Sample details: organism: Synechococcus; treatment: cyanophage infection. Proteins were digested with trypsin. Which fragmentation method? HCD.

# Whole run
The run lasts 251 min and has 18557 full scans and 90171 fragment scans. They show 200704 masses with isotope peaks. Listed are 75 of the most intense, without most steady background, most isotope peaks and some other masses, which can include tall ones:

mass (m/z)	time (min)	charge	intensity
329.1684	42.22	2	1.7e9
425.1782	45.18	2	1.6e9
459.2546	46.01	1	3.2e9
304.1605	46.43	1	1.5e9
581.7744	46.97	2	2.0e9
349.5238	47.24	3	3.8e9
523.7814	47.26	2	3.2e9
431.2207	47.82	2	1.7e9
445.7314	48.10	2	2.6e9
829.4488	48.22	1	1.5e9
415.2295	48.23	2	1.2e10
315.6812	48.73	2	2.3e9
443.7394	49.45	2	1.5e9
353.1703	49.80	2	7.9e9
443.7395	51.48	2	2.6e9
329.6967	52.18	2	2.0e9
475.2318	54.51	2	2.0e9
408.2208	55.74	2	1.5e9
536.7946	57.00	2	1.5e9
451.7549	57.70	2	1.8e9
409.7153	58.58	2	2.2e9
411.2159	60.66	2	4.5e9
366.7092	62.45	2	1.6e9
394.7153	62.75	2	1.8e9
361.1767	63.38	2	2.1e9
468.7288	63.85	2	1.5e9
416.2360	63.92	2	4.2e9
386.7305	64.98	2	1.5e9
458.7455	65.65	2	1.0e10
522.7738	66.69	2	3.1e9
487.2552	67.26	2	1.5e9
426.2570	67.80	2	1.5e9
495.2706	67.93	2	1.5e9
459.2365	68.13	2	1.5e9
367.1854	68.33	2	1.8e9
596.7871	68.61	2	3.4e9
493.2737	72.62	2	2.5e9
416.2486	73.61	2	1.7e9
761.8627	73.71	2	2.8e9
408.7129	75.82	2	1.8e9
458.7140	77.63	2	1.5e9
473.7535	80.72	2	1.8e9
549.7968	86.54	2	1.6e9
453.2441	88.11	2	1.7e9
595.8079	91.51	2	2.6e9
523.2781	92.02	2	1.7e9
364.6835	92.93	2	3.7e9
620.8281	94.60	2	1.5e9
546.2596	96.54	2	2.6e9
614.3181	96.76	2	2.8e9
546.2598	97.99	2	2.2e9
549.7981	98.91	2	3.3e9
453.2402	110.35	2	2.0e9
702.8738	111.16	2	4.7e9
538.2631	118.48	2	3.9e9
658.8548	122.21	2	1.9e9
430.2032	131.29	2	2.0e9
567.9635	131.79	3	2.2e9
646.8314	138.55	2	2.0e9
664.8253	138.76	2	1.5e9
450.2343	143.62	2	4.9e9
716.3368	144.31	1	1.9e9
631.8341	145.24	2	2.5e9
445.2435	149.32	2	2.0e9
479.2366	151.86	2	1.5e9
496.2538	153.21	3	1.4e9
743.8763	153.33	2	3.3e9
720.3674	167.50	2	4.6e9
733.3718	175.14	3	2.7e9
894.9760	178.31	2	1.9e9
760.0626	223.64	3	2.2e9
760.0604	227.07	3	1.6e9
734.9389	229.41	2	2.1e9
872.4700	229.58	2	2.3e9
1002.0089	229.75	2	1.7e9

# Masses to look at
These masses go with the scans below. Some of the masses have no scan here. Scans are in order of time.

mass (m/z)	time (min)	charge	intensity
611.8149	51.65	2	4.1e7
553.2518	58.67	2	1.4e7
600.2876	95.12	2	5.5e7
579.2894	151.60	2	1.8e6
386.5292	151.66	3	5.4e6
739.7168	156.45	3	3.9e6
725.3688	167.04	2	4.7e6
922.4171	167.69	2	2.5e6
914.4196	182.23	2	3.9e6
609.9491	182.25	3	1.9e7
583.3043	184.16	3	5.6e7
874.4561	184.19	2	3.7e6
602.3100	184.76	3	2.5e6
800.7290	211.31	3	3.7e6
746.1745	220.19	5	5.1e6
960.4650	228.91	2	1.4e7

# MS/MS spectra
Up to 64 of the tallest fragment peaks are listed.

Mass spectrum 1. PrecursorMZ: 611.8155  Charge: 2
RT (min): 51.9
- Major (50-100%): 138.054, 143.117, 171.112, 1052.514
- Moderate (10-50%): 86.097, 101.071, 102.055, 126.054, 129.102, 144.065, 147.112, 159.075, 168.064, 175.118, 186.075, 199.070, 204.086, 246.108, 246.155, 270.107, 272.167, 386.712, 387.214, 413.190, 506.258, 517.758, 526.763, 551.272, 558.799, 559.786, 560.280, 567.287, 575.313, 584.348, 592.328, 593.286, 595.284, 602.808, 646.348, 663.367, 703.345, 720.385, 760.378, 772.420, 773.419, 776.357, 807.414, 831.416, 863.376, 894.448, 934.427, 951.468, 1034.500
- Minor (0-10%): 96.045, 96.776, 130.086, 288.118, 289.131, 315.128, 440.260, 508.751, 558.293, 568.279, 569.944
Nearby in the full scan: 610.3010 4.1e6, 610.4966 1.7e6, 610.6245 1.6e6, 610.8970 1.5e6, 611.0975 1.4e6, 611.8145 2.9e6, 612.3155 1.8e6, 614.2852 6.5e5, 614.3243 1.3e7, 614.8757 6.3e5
ID: AVTGSSGAGTSTVK
P(correct): 99%
Also possible: none close
Assignments: 129.102 = y1-H2O, 130.086 = y1-NH3, 143.117 = a2, 147.112 = y1, 159.075 = int(TG), 171.112 = b2, 246.108 = int(TGS), 517.758 = y12-H2O++, 526.763 = y12++, 567.287 = y13-H2O++, 592.328 = y6, 602.808 = precursor-H2O++, 663.367 = y7, 720.385 = y8, 807.414 = y9, 894.448 = y10, 951.468 = y11, 1034.500 = y12-H2O, 1052.514 = y12

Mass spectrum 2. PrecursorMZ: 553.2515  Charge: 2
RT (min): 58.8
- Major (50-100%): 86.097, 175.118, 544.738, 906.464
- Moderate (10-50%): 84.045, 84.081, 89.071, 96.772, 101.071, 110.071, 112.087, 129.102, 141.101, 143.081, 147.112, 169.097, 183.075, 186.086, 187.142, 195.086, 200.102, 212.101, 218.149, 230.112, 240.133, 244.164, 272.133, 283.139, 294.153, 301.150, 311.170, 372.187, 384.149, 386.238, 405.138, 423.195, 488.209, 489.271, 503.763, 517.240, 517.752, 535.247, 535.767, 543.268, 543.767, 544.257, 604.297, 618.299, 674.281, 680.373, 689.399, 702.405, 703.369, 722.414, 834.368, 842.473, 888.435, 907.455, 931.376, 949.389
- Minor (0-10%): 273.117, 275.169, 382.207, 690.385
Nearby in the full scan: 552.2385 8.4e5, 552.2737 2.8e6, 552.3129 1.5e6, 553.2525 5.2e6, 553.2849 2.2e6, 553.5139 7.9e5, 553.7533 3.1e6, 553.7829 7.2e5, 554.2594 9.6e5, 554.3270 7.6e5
ID: RDSEWQER
P(correct): 65%
Also possible: anything else (confidence 35%)
Assignments: 84.045 = imm(E-H2O), 101.071 = imm(Q), 112.087 = imm(R-NH3), 175.118 = y1, 272.133 = b2, 488.209 = b4, 544.257 = precursor-H2O++, 544.738 = precursor-NH3++, 618.299 = y4, 674.281 = b5, 834.368 = y6, 931.376 = b7, 949.389 = y7

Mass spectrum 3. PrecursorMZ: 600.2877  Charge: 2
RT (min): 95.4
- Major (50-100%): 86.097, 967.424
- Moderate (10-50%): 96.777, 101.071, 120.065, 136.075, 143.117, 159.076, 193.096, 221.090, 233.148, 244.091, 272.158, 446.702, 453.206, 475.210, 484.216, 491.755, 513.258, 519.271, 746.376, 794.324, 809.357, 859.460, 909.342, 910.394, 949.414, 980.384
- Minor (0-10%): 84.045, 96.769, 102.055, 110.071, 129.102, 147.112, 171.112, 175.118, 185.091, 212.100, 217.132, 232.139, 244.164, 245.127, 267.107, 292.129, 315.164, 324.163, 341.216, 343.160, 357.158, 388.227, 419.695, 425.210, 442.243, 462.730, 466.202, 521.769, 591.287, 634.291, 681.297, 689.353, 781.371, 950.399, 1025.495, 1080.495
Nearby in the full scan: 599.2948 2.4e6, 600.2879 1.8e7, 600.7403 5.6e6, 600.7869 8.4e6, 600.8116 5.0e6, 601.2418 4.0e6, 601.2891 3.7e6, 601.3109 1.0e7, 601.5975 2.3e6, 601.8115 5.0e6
ID: SVHEPMQTGIT
P(correct): 99%
Also possible: none close
Assignments: 84.045 = imm(E-H2O), 86.097 = imm(L/I), 101.071 = imm(Q), 102.055 = y1-H2O, 110.071 = imm(H), 120.065 = y1, 143.117 = int(GI-CO), 159.076 = int(TG), 171.112 = int(GI), 233.148 = y2, 267.107 = int(HE), 272.158 = y3-H2O, 324.163 = b3, 357.158 = int(PMQ), 425.210 = a4, 446.702 = b8-H2O++, 453.206 = b4, 475.210 = b9-H2O++, 484.216 = b9++, 519.271 = y5, 591.287 = precursor-H2O++, 681.297 = b6, 809.357 = b7, 910.394 = b8, 949.414 = b9-H2O, 950.399 = b9-NH3, 967.424 = b9, 1080.495 = b10

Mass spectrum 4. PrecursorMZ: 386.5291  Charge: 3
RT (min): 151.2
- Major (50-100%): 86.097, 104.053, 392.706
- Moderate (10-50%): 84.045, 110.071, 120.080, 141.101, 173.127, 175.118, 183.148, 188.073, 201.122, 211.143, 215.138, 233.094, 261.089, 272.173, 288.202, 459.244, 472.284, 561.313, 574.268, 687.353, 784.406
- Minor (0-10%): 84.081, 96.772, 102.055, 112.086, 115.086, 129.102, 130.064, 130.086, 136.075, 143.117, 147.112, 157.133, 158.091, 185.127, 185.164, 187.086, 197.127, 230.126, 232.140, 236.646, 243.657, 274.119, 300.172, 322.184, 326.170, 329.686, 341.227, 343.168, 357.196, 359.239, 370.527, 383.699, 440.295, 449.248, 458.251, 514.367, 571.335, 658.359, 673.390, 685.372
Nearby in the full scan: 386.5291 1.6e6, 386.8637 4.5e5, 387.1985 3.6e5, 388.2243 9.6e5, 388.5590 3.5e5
ID: MELPIDHFR
P(correct): 99%
Also possible: none close
Assignments: 84.045 = imm(E-H2O), 86.097 = imm(L/I), 102.055 = imm(E), 104.053 = imm(M), 110.071 = imm(H), 112.086 = imm(R-NH3), 120.080 = imm(F), 158.091 = y1-NH3, 175.118 = y1, 183.148 = int(LP-CO), 211.143 = int(LP), 230.126 = y3++, 233.094 = a2, 261.089 = b2, 322.184 = y2, 326.170 = int(PID), 383.699 = y6-H2O++, 392.706 = y6++, 449.248 = y7++, 459.244 = y3, 574.268 = y4, 687.353 = y5, 784.406 = y6

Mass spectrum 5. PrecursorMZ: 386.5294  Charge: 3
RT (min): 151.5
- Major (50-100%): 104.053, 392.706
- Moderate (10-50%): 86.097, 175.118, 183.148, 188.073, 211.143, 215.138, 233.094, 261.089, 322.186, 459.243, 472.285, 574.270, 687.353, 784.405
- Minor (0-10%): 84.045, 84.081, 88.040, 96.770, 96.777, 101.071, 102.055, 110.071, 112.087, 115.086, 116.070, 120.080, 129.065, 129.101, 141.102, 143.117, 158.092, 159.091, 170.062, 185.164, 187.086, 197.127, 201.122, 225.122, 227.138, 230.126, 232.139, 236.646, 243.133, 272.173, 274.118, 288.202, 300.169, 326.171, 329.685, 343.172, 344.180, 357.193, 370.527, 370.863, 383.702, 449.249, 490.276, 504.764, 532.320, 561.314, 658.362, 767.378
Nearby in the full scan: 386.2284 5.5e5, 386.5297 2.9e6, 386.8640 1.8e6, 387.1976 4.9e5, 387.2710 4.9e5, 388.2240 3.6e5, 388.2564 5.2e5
Same precursor as scan 4 and at about the same time. The peaks in common include scan 4's y2, y3, y3++, y4, y5, y6, y6++ and y7++.
ID: MELPIDHFR
P(correct): 99%
Also possible: none close
Assignments: 84.045 = imm(E-H2O), 86.097 = imm(L/I), 88.040 = imm(D), 102.055 = imm(E), 104.053 = imm(M), 110.071 = imm(H), 112.087 = imm(R-NH3), 120.080 = imm(F), 158.092 = y1-NH3, 175.118 = y1, 183.148 = int(LP-CO), 211.143 = int(LP), 215.138 = int(EL-CO), 225.122 = int(EL-H2O), 230.126 = y3++, 233.094 = a2, 243.133 = int(EL), 261.089 = b2, 322.186 = y2, 326.171 = int(PID), 344.180 = y5++, 383.702 = y6-H2O++, 392.706 = y6++, 449.249 = y7++, 459.243 = y3, 504.764 = y8-H2O++, 574.270 = y4, 687.353 = y5, 767.378 = y6-NH3, 784.405 = y6

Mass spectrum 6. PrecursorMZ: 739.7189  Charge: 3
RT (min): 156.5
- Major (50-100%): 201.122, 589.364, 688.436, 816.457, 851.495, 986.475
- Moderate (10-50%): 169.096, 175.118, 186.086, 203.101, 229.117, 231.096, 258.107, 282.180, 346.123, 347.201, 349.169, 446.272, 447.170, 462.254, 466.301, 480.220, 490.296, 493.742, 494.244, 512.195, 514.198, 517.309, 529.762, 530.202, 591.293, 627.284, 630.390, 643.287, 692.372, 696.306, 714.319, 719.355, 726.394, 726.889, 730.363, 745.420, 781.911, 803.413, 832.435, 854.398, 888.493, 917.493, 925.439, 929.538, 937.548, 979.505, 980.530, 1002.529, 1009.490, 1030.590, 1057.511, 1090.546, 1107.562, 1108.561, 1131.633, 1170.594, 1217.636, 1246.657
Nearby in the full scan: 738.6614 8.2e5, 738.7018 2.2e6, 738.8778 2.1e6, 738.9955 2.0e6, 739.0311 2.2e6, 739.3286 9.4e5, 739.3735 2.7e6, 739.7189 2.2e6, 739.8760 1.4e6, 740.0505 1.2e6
ID: VLLHNDPVNTM[Oxidation]DYVVTTLR isolated at M+1
P(correct): 90%
Also possible: none close
Assignments: 175.118 = y1, 480.220 = int(LHND), 490.296 = y4, 589.364 = y5, 688.436 = y6, 692.372 = b6, 851.495 = y7, 888.493 = b8, 1002.529 = b9, 1108.561 = precursor++

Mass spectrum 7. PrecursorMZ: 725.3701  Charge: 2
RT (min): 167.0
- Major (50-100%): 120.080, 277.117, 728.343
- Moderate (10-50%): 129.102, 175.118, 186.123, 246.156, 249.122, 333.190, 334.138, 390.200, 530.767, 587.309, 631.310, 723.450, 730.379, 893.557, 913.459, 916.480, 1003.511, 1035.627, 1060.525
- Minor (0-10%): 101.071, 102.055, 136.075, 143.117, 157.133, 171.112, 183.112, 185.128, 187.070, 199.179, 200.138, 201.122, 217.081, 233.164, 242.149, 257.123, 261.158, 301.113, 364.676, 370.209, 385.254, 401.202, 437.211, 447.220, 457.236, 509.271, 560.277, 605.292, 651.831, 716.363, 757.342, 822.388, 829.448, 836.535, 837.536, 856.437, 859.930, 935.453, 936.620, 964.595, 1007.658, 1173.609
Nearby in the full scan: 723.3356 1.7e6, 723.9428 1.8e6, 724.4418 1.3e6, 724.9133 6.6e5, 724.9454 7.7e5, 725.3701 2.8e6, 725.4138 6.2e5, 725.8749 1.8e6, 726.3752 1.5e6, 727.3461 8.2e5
ID: FELFGKPGHFDR
P(correct): 90%
Also possible: none close
Assignments: 102.055 = imm(E), 120.080 = imm(F), 175.118 = y1, 186.123 = int(GK), 233.164 = int(LF-CO), 249.122 = a2, 261.158 = int(LF), 277.117 = b2, 333.190 = int(FGK), 364.676 = y6++, 390.200 = b3, 437.211 = y3, 447.220 = int(ELFG), 457.236 = y8++, 530.767 = y9++, 587.309 = y10++, 651.831 = y11++, 716.363 = precursor-H2O++, 728.343 = y6, 856.437 = y7, 913.459 = y8, 1060.525 = y9, 1173.609 = y10

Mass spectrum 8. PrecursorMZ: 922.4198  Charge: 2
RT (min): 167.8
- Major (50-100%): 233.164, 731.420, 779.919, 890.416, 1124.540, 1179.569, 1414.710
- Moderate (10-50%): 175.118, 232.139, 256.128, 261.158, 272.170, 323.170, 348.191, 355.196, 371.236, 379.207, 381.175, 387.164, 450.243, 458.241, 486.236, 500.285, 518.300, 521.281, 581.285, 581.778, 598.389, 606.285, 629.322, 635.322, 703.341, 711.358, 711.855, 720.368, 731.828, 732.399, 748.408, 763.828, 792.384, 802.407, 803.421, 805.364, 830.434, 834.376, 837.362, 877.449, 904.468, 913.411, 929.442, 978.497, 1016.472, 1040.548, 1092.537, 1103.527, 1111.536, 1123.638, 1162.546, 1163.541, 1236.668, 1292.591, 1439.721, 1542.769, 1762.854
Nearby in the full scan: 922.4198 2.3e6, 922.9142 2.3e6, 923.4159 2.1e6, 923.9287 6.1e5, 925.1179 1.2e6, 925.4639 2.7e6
ID: GIFSM[Oxidation]EFSHYEEVPR
P(correct): 99%
Also possible: none close
Assignments: 175.118 = y1, 272.170 = y2, 371.236 = y3, 629.322 = y5, 731.828 = y12-CH4SO++, 763.828 = y12++, 792.384 = y6, 805.364 = y13-CH4SO++, 837.362 = y13++, 890.416 = precursor-CH4SO++, 913.411 = precursor-H2O++, 929.442 = y7, 1016.472 = y8, 1163.541 = y9, 1292.591 = y10

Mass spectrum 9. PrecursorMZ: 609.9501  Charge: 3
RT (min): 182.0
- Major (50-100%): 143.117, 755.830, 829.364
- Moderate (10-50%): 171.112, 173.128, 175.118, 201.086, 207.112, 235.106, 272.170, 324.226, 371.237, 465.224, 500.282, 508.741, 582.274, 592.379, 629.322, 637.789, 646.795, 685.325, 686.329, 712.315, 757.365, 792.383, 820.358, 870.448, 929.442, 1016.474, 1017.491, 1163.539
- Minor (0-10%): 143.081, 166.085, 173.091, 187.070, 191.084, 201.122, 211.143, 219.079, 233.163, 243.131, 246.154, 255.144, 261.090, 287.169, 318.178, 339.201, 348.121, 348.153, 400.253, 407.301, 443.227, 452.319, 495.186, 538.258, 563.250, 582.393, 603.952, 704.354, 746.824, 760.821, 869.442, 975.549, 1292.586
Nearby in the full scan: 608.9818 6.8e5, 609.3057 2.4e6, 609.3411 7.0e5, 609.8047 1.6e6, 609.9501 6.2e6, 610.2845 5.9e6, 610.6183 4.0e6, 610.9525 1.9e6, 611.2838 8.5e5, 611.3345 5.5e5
Relative to scan 8, the neutral mass is about 16.00 Da lighter. The peaks in common include that scan's y2, y3, y5, y6, y7, y8, y9 and y10. Moved by the same mass, divided by the ion's charge: that scan's y12++ to 755.830, y13++ to 829.364.
ID: GIFSMEFSHYEEVPR
P(correct): 99%
Also possible: none close
Assignments: 143.117 = a2, 171.112 = b2, 175.118 = y1, 191.084 = int(SM-CO), 207.112 = int(FS-CO), 219.079 = int(SM), 235.106 = int(FS), 255.144 = y2-NH3, 261.090 = int(ME), 272.170 = y2, 318.178 = b3, 348.121 = int(SME), 371.237 = y3, 465.224 = y7++, 495.186 = int(FSME), 500.282 = y4, 508.741 = y8++, 582.274 = y9++, 629.322 = y5, 637.789 = y10-H2O++, 646.795 = y10++, 712.315 = y11++, 746.824 = y12-H2O++, 755.830 = y12++, 792.383 = y6, 820.358 = y13-H2O++, 829.364 = y13++, 929.442 = y7, 1016.474 = y8, 1163.539 = y9, 1292.586 = y10

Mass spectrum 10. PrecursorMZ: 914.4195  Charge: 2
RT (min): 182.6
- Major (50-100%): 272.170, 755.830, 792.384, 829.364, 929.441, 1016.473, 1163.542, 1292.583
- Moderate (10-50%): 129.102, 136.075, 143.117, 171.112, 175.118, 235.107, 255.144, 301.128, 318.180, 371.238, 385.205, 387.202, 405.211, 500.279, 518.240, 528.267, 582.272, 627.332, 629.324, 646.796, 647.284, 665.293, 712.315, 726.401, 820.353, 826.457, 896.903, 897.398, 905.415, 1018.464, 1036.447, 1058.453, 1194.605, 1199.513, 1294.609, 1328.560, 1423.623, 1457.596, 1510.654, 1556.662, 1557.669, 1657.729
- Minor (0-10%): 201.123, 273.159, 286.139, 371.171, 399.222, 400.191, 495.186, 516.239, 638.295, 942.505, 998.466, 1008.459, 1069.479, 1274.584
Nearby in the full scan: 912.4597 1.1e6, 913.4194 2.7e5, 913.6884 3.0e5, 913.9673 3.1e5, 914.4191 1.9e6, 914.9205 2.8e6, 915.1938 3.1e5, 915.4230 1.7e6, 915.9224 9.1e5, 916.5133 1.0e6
The same neutral mass as scan 9, at another charge. The peaks in common include scan 9's y8, y9, y9++, y10, y10++, y11++, y12++ and y13++.
ID: GIFSMEFSHYEEVPR
P(correct): 99%
Also possible: none close
Assignments: 136.075 = imm(Y), 143.117 = a2, 171.112 = b2, 175.118 = y1, 235.107 = int(FS), 255.144 = y2-NH3, 272.170 = y2, 301.128 = int(HY), 318.180 = b3, 371.238 = y3, 387.202 = b4-H2O, 405.211 = b4, 495.186 = int(FSME), 500.279 = y4, 518.240 = b5-H2O, 582.272 = y9++, 629.324 = y5, 646.796 = y10++, 647.284 = b6-H2O, 665.293 = b6, 712.315 = y11++, 755.830 = y12++, 792.384 = y6, 820.353 = y13-H2O++, 829.364 = y13++, 905.415 = precursor-H2O++, 929.441 = y7, 998.466 = y8-H2O, 1008.459 = a9, 1016.473 = y8, 1036.447 = b9, 1163.542 = y9, 1199.513 = b10, 1274.584 = y10-H2O, 1292.583 = y10, 1328.560 = b11, 1423.623 = y11, 1457.596 = b12, 1510.654 = y12, 1556.662 = b13, 1557.669 = b13 iso1, 1657.729 = y13

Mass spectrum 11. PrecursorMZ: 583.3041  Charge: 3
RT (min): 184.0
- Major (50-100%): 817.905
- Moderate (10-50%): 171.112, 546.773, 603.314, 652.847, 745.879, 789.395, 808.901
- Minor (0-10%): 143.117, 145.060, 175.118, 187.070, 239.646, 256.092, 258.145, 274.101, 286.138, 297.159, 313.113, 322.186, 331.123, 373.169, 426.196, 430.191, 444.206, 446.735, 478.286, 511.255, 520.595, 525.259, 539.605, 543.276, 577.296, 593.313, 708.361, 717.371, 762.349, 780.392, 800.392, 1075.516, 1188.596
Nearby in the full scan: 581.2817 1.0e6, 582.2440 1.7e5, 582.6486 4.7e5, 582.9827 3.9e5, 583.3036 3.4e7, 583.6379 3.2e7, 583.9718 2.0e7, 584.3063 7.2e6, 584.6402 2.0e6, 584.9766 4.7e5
ID: IGSGEVIAELADDRFR
P(correct): 99%
Also possible: none close
Assignments: 143.117 = a2, 145.060 = int(GS), 171.112 = b2, 175.118 = y1, 187.070 = int(GE), 239.646 = y3++, 256.092 = int(SGE-H2O), 258.145 = b3, 274.101 = int(SGE), 286.138 = int(GEV), 297.159 = y4++, 322.186 = y2, 331.123 = int(GSGE), 373.169 = int(SGEV), 426.196 = b5-H2O, 444.206 = b5, 446.735 = y7++, 478.286 = y3, 511.255 = y8++, 525.259 = b6-H2O, 543.276 = b6, 546.773 = y9++, 577.296 = precursor-H2O+++, 593.313 = y4, 603.314 = y10++, 652.847 = y11++, 708.361 = y12-H2O++, 717.371 = y12++, 745.879 = y13++, 762.349 = y6-NH3, 780.392 = y14-H2O++, 789.395 = y14++, 808.901 = y15-H2O++, 817.905 = y15++, 1075.516 = y9-NH3, 1188.596 = y10-NH3

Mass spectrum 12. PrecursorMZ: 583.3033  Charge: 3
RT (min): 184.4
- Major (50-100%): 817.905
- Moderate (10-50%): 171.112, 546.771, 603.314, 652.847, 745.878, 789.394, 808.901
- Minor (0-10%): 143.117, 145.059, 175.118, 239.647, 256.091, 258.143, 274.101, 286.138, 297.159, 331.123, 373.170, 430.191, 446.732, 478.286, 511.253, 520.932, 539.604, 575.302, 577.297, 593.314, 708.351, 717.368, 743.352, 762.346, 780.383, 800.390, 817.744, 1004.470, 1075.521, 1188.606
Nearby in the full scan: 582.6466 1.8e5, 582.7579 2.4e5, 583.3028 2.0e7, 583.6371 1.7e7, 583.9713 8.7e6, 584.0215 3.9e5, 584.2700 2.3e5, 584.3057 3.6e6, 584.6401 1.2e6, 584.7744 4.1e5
The same precursor as scan 11 and at about the same time. The peaks in common include that scan's y8++, y9++, y10++, y11++, y12++, y13++, y14++ and y15++.
ID: IGSGEVIAELADDRFR
P(correct): 99%
Also possible: none close
Assignments: 143.117 = a2, 145.059 = int(GS), 171.112 = b2, 175.118 = y1, 239.647 = y3++, 256.091 = int(SGE-H2O), 258.143 = b3, 274.101 = int(SGE), 286.138 = int(GEV), 297.159 = y4++, 331.123 = int(GSGE), 373.170 = int(SGEV), 446.732 = y7++, 478.286 = y3, 511.253 = y8++, 546.771 = y9++, 575.302 = y4-H2O, 577.297 = precursor-H2O+++, 593.314 = y4, 603.314 = y10++, 652.847 = y11++, 717.368 = y12++, 745.878 = y13++, 762.346 = y6-NH3, 780.383 = y14-H2O++, 789.394 = y14++, 808.901 = y15-H2O++, 817.905 = y15++, 1004.470 = y8-NH3

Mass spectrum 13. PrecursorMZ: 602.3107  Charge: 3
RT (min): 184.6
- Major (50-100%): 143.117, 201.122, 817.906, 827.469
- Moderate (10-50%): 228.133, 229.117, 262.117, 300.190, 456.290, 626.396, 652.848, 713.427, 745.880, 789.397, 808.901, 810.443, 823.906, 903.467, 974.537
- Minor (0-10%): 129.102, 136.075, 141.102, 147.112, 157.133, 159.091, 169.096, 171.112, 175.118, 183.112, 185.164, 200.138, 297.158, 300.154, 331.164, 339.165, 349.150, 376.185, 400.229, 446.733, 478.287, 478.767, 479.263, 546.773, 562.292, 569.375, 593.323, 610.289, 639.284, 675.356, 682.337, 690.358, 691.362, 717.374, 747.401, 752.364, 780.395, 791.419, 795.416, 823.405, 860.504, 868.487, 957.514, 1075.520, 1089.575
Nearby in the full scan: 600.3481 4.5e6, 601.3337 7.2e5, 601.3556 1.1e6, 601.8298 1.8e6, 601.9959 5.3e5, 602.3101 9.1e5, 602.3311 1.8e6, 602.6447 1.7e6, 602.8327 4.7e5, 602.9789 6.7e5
Compared with scan 11, the neutral mass is about 57.02 Da heavier. Recurring here: scan 11's y4++, y7++, y9++, y11++, y12++, y13++, y14++ and y15++. Moved by the same mass: that scan's b2 to 228.133.
ID: [Carbamidomethyl]-IGSGEVIAELADDRFR
P(correct): 70%
Also possible: anything else (confidence 30%)
Assignments: 143.117 = a1, 171.112 = b1, 175.118 = y1, 200.138 = a2, 201.122 = int(EV-CO), 228.133 = b2, 229.117 = int(EV), 297.158 = y4++, 300.154 = int(LAD), 446.733 = y7++, 478.287 = y3, 546.773 = y9++, 652.848 = y11++, 717.374 = y12++, 745.880 = y13++, 780.395 = y14-H2O++, 789.397 = y14++, 808.901 = y15-H2O++, 817.906 = y15++, 1075.520 = y9-NH3

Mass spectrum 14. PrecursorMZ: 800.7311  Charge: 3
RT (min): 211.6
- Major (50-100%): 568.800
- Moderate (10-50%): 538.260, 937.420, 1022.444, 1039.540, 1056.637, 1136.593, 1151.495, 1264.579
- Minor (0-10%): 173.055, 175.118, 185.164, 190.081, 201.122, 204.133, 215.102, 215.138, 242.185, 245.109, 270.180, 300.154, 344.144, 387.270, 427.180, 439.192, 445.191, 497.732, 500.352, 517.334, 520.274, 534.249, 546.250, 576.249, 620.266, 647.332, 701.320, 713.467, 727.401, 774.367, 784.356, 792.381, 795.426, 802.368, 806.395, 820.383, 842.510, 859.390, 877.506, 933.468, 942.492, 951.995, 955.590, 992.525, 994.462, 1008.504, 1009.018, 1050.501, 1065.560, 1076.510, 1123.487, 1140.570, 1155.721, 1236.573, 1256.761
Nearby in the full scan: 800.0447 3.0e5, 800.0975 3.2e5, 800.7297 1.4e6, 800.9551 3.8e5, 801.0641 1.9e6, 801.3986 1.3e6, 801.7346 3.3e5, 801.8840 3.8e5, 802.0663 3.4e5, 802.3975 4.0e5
ID: none found

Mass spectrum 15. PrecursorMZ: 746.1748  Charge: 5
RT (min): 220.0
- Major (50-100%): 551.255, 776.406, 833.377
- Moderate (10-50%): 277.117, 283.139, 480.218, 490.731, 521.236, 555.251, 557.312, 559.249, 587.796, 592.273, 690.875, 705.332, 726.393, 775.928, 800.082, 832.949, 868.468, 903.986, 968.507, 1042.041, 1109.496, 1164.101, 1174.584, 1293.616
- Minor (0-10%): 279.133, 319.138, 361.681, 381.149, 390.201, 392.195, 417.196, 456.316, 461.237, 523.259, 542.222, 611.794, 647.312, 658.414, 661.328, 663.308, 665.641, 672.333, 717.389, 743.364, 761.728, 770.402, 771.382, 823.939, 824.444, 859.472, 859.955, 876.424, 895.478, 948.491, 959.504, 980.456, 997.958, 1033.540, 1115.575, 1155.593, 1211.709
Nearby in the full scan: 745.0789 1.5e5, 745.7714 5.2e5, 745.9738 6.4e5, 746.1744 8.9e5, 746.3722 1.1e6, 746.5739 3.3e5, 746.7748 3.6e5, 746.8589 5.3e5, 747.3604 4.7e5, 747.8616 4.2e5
ID: HNEVAPGQFEIARFFEAANVASDHQQLIM[Oxidation]TVLK
P(correct): 40%
Also possible: anything else (confidence 60%)
Assignments: 283.139 = int(PGQ), 381.149 = b3, 390.201 = int(FEI), 417.196 = b8++, 461.237 = int(FEIA), 480.218 = b4, 490.731 = b9++, 523.259 = a5, 551.255 = b5, 555.251 = b10++, 559.249 = int(PGQFE), 611.794 = b11++, 647.312 = b12++, 672.333 = b18+++, 705.332 = b7, 743.364 = b20+++, 980.456 = b9, 1109.496 = b10, 1293.616 = b12

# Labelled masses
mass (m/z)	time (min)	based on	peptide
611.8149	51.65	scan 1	AVTGSSGAGTSTVK
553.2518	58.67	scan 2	RDSEWQER (uncertain)
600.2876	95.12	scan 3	SVHEPMQTGIT
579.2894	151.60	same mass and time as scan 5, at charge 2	MELPIDHFR
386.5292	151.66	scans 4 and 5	MELPIDHFR
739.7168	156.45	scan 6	VLLHNDPVNTM[Oxidation]DYVVTTLR isolated at M+1
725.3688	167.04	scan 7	FELFGKPGHFDR
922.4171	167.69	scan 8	GIFSM[Oxidation]EFSHYEEVPR
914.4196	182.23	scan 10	GIFSMEFSHYEEVPR
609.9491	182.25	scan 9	GIFSMEFSHYEEVPR
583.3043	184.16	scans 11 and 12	IGSGEVIAELADDRFR
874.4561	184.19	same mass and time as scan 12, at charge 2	IGSGEVIAELADDRFR
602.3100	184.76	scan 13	[Carbamidomethyl]-IGSGEVIAELADDRFR (uncertain)
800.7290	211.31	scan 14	unknown
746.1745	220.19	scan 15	HNEVAPGQFEIARFFEAANVASDHQQLIM[Oxidation]TVLK (only a guess)
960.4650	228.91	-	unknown